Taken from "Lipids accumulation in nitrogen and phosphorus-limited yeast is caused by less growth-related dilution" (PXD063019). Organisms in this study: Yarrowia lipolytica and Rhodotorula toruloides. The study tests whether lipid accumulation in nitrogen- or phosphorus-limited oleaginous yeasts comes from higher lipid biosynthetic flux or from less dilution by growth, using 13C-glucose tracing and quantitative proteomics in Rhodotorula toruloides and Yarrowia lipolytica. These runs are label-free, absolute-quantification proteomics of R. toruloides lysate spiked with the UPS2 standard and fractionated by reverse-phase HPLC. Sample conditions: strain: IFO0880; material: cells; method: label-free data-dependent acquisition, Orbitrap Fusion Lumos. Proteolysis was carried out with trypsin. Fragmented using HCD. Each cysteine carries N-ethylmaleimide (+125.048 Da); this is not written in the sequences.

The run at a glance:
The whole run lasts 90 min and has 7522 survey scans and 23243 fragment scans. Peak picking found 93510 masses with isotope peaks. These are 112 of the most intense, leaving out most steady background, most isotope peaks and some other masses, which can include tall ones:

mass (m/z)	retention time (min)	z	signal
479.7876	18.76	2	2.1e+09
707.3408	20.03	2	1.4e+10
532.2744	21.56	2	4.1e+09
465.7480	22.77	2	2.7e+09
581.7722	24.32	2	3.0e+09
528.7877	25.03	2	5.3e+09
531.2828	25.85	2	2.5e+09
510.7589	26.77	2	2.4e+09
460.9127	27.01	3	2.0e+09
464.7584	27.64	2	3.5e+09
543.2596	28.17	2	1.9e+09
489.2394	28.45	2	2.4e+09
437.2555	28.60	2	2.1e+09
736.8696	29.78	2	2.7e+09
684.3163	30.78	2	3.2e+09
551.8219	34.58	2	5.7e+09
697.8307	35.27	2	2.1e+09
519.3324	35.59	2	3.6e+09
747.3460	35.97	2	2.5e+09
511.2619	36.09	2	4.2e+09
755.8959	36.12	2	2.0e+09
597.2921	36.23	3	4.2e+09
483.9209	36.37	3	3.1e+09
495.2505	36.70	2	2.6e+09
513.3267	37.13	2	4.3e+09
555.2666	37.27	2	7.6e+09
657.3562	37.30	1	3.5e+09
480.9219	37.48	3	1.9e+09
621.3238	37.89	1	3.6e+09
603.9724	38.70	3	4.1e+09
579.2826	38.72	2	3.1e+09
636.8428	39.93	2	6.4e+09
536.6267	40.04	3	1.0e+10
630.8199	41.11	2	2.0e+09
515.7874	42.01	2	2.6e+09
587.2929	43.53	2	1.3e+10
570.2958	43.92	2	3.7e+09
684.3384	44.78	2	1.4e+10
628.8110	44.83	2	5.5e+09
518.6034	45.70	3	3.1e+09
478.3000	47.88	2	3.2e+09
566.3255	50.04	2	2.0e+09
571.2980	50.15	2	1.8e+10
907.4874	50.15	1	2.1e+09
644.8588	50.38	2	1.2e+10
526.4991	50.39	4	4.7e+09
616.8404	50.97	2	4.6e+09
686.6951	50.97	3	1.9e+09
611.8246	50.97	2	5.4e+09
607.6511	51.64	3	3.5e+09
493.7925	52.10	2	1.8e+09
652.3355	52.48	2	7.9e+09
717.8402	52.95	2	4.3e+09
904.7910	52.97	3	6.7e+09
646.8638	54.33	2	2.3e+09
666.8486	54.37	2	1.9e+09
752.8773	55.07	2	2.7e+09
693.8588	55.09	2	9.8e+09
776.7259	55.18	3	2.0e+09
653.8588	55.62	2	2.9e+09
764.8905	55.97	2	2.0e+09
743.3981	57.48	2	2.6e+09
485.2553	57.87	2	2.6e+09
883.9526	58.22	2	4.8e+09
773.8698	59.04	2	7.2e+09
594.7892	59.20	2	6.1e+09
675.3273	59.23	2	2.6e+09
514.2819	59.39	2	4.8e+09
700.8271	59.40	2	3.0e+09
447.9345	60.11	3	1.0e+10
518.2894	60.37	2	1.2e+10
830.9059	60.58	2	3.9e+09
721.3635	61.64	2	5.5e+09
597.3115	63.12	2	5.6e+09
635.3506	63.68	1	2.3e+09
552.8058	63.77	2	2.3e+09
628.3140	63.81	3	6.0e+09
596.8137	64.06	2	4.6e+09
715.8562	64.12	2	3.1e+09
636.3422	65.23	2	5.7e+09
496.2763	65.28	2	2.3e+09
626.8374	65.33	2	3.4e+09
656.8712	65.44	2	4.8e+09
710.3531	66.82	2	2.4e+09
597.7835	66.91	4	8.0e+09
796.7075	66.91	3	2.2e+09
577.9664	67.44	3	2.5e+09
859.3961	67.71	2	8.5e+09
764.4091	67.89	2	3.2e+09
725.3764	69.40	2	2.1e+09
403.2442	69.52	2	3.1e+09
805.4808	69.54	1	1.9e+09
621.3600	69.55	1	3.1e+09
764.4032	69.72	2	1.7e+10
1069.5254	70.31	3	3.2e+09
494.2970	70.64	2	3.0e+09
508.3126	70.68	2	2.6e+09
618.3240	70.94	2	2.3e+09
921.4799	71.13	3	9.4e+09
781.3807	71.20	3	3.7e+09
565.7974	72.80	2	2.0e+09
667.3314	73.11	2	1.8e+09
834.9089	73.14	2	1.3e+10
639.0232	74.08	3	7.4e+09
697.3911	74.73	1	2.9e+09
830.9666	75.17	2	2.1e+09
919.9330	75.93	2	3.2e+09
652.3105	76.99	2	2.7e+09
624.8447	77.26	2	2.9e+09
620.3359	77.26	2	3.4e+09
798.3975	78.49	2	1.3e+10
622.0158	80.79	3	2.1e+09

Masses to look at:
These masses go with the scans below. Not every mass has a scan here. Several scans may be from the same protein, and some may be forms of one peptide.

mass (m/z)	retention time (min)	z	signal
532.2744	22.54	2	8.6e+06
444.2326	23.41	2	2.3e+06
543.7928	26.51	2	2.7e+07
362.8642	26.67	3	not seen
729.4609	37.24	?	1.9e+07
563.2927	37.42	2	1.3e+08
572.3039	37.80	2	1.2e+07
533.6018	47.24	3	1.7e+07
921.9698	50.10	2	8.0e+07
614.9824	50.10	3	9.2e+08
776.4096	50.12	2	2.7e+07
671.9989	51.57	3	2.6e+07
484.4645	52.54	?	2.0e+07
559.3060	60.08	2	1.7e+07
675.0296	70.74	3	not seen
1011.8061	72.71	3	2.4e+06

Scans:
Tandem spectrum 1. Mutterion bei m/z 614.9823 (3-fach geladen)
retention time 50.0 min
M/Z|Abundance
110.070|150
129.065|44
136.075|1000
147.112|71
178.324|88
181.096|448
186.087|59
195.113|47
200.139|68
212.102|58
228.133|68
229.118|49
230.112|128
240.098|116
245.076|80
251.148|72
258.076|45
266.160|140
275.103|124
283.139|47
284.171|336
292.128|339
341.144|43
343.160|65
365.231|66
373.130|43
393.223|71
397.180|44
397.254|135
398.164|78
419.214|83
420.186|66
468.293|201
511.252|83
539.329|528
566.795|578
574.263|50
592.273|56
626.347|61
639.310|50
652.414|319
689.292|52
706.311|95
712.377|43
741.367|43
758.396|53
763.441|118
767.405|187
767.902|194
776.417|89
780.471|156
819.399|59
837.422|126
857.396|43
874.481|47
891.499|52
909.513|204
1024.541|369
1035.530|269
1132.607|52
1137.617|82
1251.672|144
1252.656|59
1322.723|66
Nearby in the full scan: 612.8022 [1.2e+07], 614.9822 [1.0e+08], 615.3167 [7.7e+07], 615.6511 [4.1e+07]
Best match: YQQTANLDEQIAALHK (confident)
Interpreted peaks: 147.112 (y1+), 284.171 (y2+), 397.254 (y3+), 468.293 (y4+), 539.329 (y5+), 652.414 (y6+), 780.471 (y7+), 909.513 (y8+), 1024.541 (y9+), 1137.617 (y10+), 1251.672 (y11+), 626.347 (y11++), 1322.723 (y12+), 712.377 (y13++), 776.417 (y14++), 292.128 (b2+), 420.186 (b3+), 592.273 (b5+), 706.311 (b6+), 819.399 (b7+), 266.160 (y2-H2O+), 763.441 (y7-NH3+), 891.499 (y8-H2O+), 767.405 (y14-H2O++), 767.902 (y14-NH3++), 275.103 (b2-NH3+), 574.263 (b5-H2O+), 689.292 (b6-NH3+), 186.087 (int. AN), 200.139 (int. NL-CO), 212.102 (int. QT-H2O), 228.133 (int. NL), 229.118 (int. LD), 230.112 (int. QT), 245.076 (int. DE), 251.148 (int. LH), 343.160 (int. NLD), 393.223 (int. AALH), 110.070 (imm. H), 136.075 (imm. Y)

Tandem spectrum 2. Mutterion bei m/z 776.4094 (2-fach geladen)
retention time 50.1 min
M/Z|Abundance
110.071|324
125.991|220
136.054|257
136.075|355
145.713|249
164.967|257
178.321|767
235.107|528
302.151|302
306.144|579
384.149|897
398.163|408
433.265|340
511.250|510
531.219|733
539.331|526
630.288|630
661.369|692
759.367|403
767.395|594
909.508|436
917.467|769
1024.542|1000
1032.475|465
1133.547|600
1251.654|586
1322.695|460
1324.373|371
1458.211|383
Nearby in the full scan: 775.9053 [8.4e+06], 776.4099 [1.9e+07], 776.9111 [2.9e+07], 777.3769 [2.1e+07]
Compared with scan 1, this peptide measures about 291.12 Da lighter. The two peak together, so the shorter may have broken off the longer in the ion source. Shared peaks include that scan's y5+, y8+, y9+, y11+ and y12+.
Best match: QTANLDEQIAALHK (probable)
Interpreted peaks: 539.331 (y5+), 909.508 (y8+), 1024.542 (y9+), 1251.654 (y11+), 1322.695 (y12+), 398.163 (b4-NH3+), 511.250 (b5-NH3+), 767.395 (p-H2O++), 110.071 (imm. H)

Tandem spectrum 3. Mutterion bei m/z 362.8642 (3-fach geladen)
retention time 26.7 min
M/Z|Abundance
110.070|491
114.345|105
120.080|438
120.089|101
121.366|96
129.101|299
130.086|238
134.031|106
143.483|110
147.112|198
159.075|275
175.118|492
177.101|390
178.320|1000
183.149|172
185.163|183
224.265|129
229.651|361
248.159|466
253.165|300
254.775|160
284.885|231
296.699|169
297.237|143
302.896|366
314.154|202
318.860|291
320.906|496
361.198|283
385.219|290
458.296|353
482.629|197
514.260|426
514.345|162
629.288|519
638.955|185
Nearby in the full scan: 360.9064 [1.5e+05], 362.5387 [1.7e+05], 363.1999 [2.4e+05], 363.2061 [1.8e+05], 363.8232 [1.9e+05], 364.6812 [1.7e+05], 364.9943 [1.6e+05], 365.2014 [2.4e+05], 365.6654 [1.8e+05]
Best match: LRDEDPLTK (confident)
Interpreted peaks: 147.112 (y1+), 248.159 (y2+), 458.296 (y4+), 229.651 (y4++), 385.219 (b3+), 514.260 (b4+), 629.288 (b5+), 129.101 (y1-H2O+), 130.086 (y1-NH3+), 253.165 (b2-NH3+)

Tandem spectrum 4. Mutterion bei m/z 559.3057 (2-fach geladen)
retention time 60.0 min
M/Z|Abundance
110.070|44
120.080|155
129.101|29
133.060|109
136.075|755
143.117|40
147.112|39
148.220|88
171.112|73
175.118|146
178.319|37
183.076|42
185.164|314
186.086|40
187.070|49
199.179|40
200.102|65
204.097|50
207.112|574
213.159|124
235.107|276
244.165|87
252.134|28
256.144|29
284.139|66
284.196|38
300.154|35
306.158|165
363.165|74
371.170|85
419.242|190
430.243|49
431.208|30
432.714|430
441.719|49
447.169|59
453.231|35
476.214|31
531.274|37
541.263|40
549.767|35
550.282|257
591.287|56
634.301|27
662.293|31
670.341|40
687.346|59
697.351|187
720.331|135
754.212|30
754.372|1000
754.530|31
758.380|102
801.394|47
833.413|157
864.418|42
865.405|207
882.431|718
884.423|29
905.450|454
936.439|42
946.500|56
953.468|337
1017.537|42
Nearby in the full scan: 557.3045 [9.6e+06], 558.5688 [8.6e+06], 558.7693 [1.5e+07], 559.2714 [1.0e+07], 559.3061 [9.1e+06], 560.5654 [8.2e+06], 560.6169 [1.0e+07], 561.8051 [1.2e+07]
Best match: VIFAQEWPK (probable)
Interpreted peaks: 147.112 (y1+), 244.165 (y2+), 430.243 (y3+), 687.346 (y5+), 758.380 (y6+), 905.450 (y7+), 453.231 (y7++), 213.159 (b2+), 129.101 (y1-H2O+), 185.164 (a2+), 120.080 (imm. F)

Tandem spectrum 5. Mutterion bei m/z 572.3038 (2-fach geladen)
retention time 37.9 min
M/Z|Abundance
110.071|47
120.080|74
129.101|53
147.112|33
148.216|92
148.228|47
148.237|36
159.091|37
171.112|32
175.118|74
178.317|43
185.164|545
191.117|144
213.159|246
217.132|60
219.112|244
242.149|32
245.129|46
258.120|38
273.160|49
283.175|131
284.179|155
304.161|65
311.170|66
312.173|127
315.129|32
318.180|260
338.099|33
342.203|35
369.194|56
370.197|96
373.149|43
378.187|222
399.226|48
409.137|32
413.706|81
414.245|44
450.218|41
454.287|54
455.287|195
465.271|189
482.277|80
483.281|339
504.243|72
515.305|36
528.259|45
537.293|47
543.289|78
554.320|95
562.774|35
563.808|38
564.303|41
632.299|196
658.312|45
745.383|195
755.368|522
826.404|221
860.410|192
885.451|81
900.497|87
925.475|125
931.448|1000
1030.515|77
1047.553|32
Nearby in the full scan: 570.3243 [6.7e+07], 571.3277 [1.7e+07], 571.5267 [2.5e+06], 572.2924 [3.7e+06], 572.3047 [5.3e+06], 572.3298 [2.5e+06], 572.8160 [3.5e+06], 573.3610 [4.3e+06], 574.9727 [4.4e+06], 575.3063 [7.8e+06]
Best match: LVADIQAEER (confident)
Interpreted peaks: 175.118 (y1+), 304.161 (y2+), 504.243 (y4+), 632.299 (y5+), 745.383 (y6+), 860.410 (y7+), 931.448 (y8+), 1030.515 (y9+), 213.159 (b2+), 399.226 (b4+), 185.164 (a2+)
Further peaks fit a co-eluting peptide: AFVAPDEAPAR [z=2] - 219.112 (b2+), 318.180 (b3+), 414.245 (y4+), 543.289 (y5+), 658.312 (y6+), 755.368 (y7+), 826.404 (y8+), 925.475 (y9+)

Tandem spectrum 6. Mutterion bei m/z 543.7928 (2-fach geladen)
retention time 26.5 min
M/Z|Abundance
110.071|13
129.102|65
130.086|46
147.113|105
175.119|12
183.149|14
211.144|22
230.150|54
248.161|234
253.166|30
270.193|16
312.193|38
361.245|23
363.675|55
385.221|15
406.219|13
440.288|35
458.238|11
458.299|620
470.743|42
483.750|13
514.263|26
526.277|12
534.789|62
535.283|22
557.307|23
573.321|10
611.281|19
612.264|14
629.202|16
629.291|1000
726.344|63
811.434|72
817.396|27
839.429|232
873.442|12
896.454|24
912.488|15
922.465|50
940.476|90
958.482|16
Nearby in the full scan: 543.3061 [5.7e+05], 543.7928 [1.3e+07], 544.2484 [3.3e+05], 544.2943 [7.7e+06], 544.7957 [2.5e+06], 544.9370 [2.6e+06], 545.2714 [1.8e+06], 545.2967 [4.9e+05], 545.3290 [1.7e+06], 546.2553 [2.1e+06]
Same neutral mass as scan 3, in a different charge state and at about the same time. Shared peaks include that scan's b3+, b4+, b5+, y1+, y2+ and y4+.
Best match: LRDEDPLTK (confident)
Interpreted peaks: 147.113 (y1+), 248.161 (y2+), 361.245 (y3+), 458.299 (y4+), 573.321 (y5+), 817.396 (y7+), 270.193 (b2+), 385.221 (b3+), 514.263 (b4+), 629.291 (b5+), 726.344 (b6+), 363.675 (b6++), 839.429 (b7+), 940.476 (b8+), 470.743 (b8++), 129.102 (y1-H2O+), 130.086 (y1-NH3+), 230.150 (y2-H2O+), 440.288 (y4-H2O+), 253.166 (b2-NH3+), 611.281 (b5-H2O+), 612.264 (b5-NH3+), 922.465 (b8-H2O+), 811.434 (a7+), 534.789 (p-H2O++), 535.283 (p-NH3++), 183.149 (int. PL-CO), 211.144 (int. PL), 312.193 (int. PLT)

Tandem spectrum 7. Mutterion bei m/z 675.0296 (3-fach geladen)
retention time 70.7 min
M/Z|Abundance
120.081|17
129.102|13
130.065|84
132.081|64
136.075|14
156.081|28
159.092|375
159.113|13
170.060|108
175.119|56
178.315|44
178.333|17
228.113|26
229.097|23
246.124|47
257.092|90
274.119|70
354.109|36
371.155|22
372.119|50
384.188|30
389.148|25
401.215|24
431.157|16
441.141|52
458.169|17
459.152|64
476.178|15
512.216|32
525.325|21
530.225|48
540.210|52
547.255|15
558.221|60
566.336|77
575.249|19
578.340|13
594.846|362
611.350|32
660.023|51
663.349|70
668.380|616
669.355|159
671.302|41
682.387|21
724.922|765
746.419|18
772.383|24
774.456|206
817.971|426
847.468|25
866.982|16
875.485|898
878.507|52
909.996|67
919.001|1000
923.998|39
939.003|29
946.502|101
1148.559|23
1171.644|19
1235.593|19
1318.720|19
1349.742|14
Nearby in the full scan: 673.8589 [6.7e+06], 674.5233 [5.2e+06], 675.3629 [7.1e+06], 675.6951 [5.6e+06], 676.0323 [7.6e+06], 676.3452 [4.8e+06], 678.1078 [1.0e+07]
Best match: WSDSVIFGPRPVAPLPER (confident)
Interpreted peaks: 175.119 (y1+), 401.215 (y3+), 611.350 (y5+), 682.387 (y6+), 878.507 (y8+), 566.336 (y10++), 594.846 (y11++), 668.380 (y12++), 724.922 (y13++), 774.456 (y14++), 817.971 (y15++), 875.485 (y16++), 919.001 (y17++), 274.119 (b2+), 389.148 (b3+), 476.178 (b4+), 575.249 (b5+), 384.188 (y3-NH3+), 1318.720 (y12-NH3+), 866.982 (y16-NH3++), 909.996 (y17-H2O++), 458.169 (b4-H2O+), 246.124 (a2+), 669.355 (p-NH3+++), 120.081 (imm. F), 159.092 (imm. W)
Further peaks fit a co-eluting peptide: LSDDATMLDLVR [z=2] - 746.419 (y6+), 847.468 (y7+), 1148.559 (y10+), 1235.593 (y11+)

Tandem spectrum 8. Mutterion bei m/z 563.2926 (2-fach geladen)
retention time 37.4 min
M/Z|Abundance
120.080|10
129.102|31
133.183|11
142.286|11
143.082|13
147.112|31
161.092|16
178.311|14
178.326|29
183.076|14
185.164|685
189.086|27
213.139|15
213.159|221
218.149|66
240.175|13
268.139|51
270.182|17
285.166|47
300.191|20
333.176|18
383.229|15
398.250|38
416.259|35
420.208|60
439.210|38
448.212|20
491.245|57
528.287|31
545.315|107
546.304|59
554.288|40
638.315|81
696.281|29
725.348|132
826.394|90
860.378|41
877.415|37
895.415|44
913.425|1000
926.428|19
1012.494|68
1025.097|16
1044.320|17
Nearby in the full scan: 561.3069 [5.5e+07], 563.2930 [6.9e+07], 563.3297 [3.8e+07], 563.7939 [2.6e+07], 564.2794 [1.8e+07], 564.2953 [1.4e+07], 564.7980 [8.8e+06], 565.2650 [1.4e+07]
Best match: LVSTSFASDAK (confident)
Interpreted peaks: 147.112 (y1+), 218.149 (y2+), 333.176 (y3+), 420.208 (y4+), 491.245 (y5+), 638.315 (y6+), 725.348 (y7+), 826.394 (y8+), 913.425 (y9+), 1012.494 (y10+), 213.159 (b2+), 300.191 (b3+), 129.102 (y1-H2O+), 895.415 (y9-H2O+), 448.212 (y9-H2O++), 383.229 (b4-H2O+), 185.164 (a2+), 554.288 (p-H2O++), 161.092 (int. ST-CO), 189.086 (int. ST), 120.080 (imm. F)

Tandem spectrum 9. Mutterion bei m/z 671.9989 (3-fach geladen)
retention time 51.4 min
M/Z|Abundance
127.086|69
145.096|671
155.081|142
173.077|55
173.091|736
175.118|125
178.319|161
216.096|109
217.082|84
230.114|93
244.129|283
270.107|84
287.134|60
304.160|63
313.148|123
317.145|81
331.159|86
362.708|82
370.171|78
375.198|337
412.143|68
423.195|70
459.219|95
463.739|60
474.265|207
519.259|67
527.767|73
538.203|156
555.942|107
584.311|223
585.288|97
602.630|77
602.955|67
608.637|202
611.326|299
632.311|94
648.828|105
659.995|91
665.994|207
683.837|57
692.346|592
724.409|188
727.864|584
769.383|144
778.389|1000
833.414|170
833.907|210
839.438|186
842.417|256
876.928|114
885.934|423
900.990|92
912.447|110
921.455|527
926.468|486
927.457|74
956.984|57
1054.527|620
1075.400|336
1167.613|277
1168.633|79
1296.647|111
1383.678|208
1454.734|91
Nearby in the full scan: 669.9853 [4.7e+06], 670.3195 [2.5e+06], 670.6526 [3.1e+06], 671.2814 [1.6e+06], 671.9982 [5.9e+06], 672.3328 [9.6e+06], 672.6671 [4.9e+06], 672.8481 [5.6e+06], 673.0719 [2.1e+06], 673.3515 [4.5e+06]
Best match: TAASQTASEIQSDIHVAER (confident)
Interpreted peaks: 175.118 (y1+), 304.160 (y2+), 375.198 (y3+), 474.265 (y4+), 611.326 (y5+), 724.409 (y6+), 362.708 (y6++), 839.438 (y7+), 926.468 (y8+), 463.739 (y8++), 1054.527 (y9+), 527.767 (y9++), 1167.613 (y10+), 584.311 (y10++), 1296.647 (y11+), 648.828 (y11++), 1383.678 (y12+), 692.346 (y12++), 1454.734 (y13+), 727.864 (y13++), 778.389 (y14++), 842.417 (y15++), 885.934 (y16++), 921.455 (y17++), 173.091 (b2+), 244.129 (b3+), 331.159 (b4+), 459.219 (b5+), 287.134 (y2-NH3+), 519.259 (y9-NH3++), 683.837 (y12-NH3++), 769.383 (y14-H2O++), 833.414 (y15-H2O++), 833.907 (y15-NH3++), 876.928 (y16-H2O++), 912.447 (y17-H2O++), 155.081 (b2-H2O+), 313.148 (b4-H2O+), 145.096 (a2+), 665.994 (p-H2O+++), 216.096 (int. SQ), 217.082 (int. SE), 230.114 (int. QT), 317.145 (int. SQT)

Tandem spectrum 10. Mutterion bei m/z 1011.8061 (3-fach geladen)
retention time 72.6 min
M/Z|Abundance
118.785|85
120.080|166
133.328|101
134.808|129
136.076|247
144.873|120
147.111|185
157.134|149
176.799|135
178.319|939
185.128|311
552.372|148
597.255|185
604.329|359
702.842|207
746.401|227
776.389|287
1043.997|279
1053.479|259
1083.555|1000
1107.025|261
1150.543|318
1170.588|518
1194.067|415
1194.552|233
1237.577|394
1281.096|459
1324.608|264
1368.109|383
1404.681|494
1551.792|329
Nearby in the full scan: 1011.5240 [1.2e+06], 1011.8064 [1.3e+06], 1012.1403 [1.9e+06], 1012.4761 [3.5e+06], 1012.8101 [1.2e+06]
Best match: LANSSSSSSSDSTSAIFSFSPSNGPFHTVK (probable)
Interpreted peaks: 147.111 (y1+), 1083.555 (y10+), 1170.588 (y11+), 1404.681 (y13+), 702.842 (y13++), 776.389 (y14++), 1107.025 (y21++), 1150.543 (y22++), 1194.067 (y23++), 1237.577 (y24++), 1281.096 (y25++), 1324.608 (y26++), 1368.109 (y27++), 185.128 (b2+), 157.134 (a2+), 120.080 (imm. F)

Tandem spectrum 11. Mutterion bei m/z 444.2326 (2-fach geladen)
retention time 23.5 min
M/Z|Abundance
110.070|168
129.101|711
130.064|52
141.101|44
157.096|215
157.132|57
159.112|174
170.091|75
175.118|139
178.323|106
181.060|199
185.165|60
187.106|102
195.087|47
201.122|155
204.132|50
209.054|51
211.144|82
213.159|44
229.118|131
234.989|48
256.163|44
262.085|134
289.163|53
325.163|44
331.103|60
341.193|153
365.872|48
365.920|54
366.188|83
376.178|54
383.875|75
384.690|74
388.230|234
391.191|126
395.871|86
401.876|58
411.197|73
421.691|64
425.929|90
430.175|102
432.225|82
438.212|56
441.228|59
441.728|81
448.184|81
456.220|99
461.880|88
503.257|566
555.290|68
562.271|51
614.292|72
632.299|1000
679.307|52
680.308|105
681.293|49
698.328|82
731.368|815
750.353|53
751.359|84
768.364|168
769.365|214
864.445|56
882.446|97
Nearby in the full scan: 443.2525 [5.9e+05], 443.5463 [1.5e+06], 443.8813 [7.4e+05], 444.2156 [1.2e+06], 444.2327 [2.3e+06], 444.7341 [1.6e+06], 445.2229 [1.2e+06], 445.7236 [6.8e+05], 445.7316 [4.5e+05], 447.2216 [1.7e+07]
Best match: GVVEDVNR (confident)
Interpreted peaks: 175.118 (y1+), 289.163 (y2+), 388.230 (y3+), 503.257 (y4+), 632.299 (y5+), 731.368 (y6+), 366.188 (y6++), 157.096 (b2+), 256.163 (b3+), 614.292 (y5-H2O+), 129.101 (a2+), 201.122 (int. VE-CO), 229.118 (int. VE)

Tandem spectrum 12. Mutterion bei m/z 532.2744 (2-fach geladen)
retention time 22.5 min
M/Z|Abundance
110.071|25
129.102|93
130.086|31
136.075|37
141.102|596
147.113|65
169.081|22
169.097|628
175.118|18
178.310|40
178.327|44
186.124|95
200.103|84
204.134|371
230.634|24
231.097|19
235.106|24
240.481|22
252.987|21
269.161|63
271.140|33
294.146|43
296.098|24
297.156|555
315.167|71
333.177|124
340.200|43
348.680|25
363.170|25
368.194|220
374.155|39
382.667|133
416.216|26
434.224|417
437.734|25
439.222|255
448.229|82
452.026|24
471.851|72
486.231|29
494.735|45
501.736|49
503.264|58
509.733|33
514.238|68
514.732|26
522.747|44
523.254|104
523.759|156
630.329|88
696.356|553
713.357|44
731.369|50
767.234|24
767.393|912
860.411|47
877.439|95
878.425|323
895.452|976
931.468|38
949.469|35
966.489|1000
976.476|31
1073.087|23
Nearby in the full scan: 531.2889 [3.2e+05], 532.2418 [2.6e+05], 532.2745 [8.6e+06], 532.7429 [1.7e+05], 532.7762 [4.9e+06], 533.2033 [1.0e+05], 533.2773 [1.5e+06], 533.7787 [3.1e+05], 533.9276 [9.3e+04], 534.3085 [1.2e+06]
Best match: no confident match

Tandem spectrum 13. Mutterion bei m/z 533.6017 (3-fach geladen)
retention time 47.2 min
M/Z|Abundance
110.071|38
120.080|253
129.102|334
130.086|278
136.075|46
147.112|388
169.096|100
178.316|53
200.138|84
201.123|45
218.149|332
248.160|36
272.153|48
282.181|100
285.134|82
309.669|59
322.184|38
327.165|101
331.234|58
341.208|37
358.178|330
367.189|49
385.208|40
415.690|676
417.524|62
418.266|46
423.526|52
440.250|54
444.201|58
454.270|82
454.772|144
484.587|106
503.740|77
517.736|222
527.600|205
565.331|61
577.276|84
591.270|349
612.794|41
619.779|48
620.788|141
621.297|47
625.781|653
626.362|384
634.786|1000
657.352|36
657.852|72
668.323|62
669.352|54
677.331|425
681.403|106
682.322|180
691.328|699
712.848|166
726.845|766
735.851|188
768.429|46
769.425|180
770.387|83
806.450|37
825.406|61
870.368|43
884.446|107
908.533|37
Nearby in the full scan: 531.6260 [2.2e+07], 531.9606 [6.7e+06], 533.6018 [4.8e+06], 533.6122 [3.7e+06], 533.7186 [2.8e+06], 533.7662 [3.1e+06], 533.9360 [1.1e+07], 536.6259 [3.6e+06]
Best match: RRTEGDDGFFSLAK (confident)
Interpreted peaks: 147.112 (y1+), 218.149 (y2+), 331.234 (y3+), 418.266 (y4+), 565.331 (y5+), 769.425 (y7+), 884.446 (y8+), 272.153 (b4++), 358.178 (b6++), 415.690 (b7++), 444.201 (b8++), 517.736 (b9++), 591.270 (b10++), 634.786 (b11++), 691.328 (b12++), 726.845 (b13++), 129.102 (y1-H2O+), 130.086 (y1-NH3+), 200.138 (y2-H2O+), 201.123 (y2-NH3+), 712.848 (y13-H2O++), 870.368 (b8-NH3+), 625.781 (b11-H2O++), 682.322 (b12-H2O++), 527.600 (p-H2O+++), 120.080 (imm. F)

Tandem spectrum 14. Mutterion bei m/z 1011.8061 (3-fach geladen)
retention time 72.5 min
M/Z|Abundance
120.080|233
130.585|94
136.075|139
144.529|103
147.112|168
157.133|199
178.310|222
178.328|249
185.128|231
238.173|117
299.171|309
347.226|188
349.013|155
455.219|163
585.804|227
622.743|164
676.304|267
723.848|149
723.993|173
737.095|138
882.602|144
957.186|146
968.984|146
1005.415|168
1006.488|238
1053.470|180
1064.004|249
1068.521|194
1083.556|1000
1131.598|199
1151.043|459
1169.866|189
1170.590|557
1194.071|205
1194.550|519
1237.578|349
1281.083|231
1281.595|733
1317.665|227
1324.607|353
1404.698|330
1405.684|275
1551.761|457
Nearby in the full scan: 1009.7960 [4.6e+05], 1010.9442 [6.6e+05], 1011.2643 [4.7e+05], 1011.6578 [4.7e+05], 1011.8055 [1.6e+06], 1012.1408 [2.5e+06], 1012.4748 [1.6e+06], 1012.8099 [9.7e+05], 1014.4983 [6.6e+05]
Same precursor as scan 10 and at about the same time. Recurring here: scan 10's y1+, y10+, y11+, y13+, y23++, y24++, y25++ and y26++.
Best match: LANSSSSSSSDSTSAIFSFSPSNGPFHTVK (probable)
Interpreted peaks: 147.112 (y1+), 347.226 (y3+), 1083.556 (y10+), 1170.590 (y11+), 585.804 (y11++), 1317.665 (y12+), 1404.698 (y13+), 1551.761 (y14+), 1194.071 (y23++), 1237.578 (y24++), 1281.083 (y25++), 1324.607 (y26++), 185.128 (b2+), 299.171 (b3+), 455.219 (b5-H2O+), 1005.415 (b11-H2O+), 157.133 (a2+), 120.080 (imm. F)

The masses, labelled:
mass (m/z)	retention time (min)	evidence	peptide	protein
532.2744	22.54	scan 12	no label	-
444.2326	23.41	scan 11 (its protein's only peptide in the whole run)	GVVEDVNR	Breast carcinoma amplified sequence 2 (A0A511KFP3) (rests on one peptide)
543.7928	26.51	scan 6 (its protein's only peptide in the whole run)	LRDEDPLTK	BY PROTMAP: gi|472581890|gb|EMS19598.1| putative glycosyltransferase family 49 protein [Rhodosporidium toruloides NP11] gi|647394936|emb|CDR36171.1| RHTO0S01e15786g1_1 [Rhodosporidium toruloides] (A0A0K3C7Q7) (rests on one peptide)
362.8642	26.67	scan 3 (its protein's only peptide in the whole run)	LRDEDPLTK	BY PROTMAP: gi|472581890|gb|EMS19598.1| putative glycosyltransferase family 49 protein [Rhodosporidium toruloides NP11] gi|647394936|emb|CDR36171.1| RHTO0S01e15786g1_1 [Rhodosporidium toruloides] (A0A0K3C7Q7) (rests on one peptide)
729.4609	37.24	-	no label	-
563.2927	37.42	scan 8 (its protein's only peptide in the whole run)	LVSTSFASDAK	Tubulin gamma chain (A0A0K3CD16) (rests on one peptide)
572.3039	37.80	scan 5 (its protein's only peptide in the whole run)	LVADIQAEER	BY PROTMAP: gi|342318991|gb|EGU10943.1| Splicing factor u2af-associated protein 2 [Rhodotorula glutinis ATCC 204091] (A0A0K3CP36) (rests on one peptide)
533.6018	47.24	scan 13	RRTEGDDGFFSLAK	VMP4 protein (A0A0K3CA49)
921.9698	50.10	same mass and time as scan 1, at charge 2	YQQTANLDEQIAALHK	Pre-mRNA splicing factor (A0A0K3C713)
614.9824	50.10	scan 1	YQQTANLDEQIAALHK	Pre-mRNA splicing factor (A0A0K3C713)
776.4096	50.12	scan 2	QTANLDEQIAALHK	Pre-mRNA splicing factor (A0A0K3C713)
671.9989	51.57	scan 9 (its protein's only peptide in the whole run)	TAASQTASEIQSDIHVAER	Nucleoside transporter (A0A0K3CD18) (rests on one peptide)
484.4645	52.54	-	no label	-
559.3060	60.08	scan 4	VIFAQEWPK	Proteophosphoglycan ppg4 (A0A0K3CKI1)
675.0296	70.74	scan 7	WSDSVIFGPRPVAPLPER	Proteophosphoglycan ppg4 (A0A0K3CKI1)
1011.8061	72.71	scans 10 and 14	LANSSSSSSSDSTSAIFSFSPSNGPFHTVK	VMP4 protein (A0A0K3CA49)

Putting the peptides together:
- Scans 1 and 2: 2 peptides of Pre-mRNA splicing factor (FGENESH: predicted gene_1.308, A0A0K3C713). These scans cover residues 467-482 of its 728 residues.
- Scans 4 and 7: 2 peptides of Proteophosphoglycan ppg4 (FGENESH: predicted gene_9.152, A0A0K3CKI1). These scans cover residues 511-528 and 684-692 of its 713 residues.
- Scans 10, 13 and 14: 2 peptides of VMP4 protein (FGENESH: predicted gene_5.35, A0A0K3CA49). These scans cover residues 81-110 and 447-460 of its 481 residues.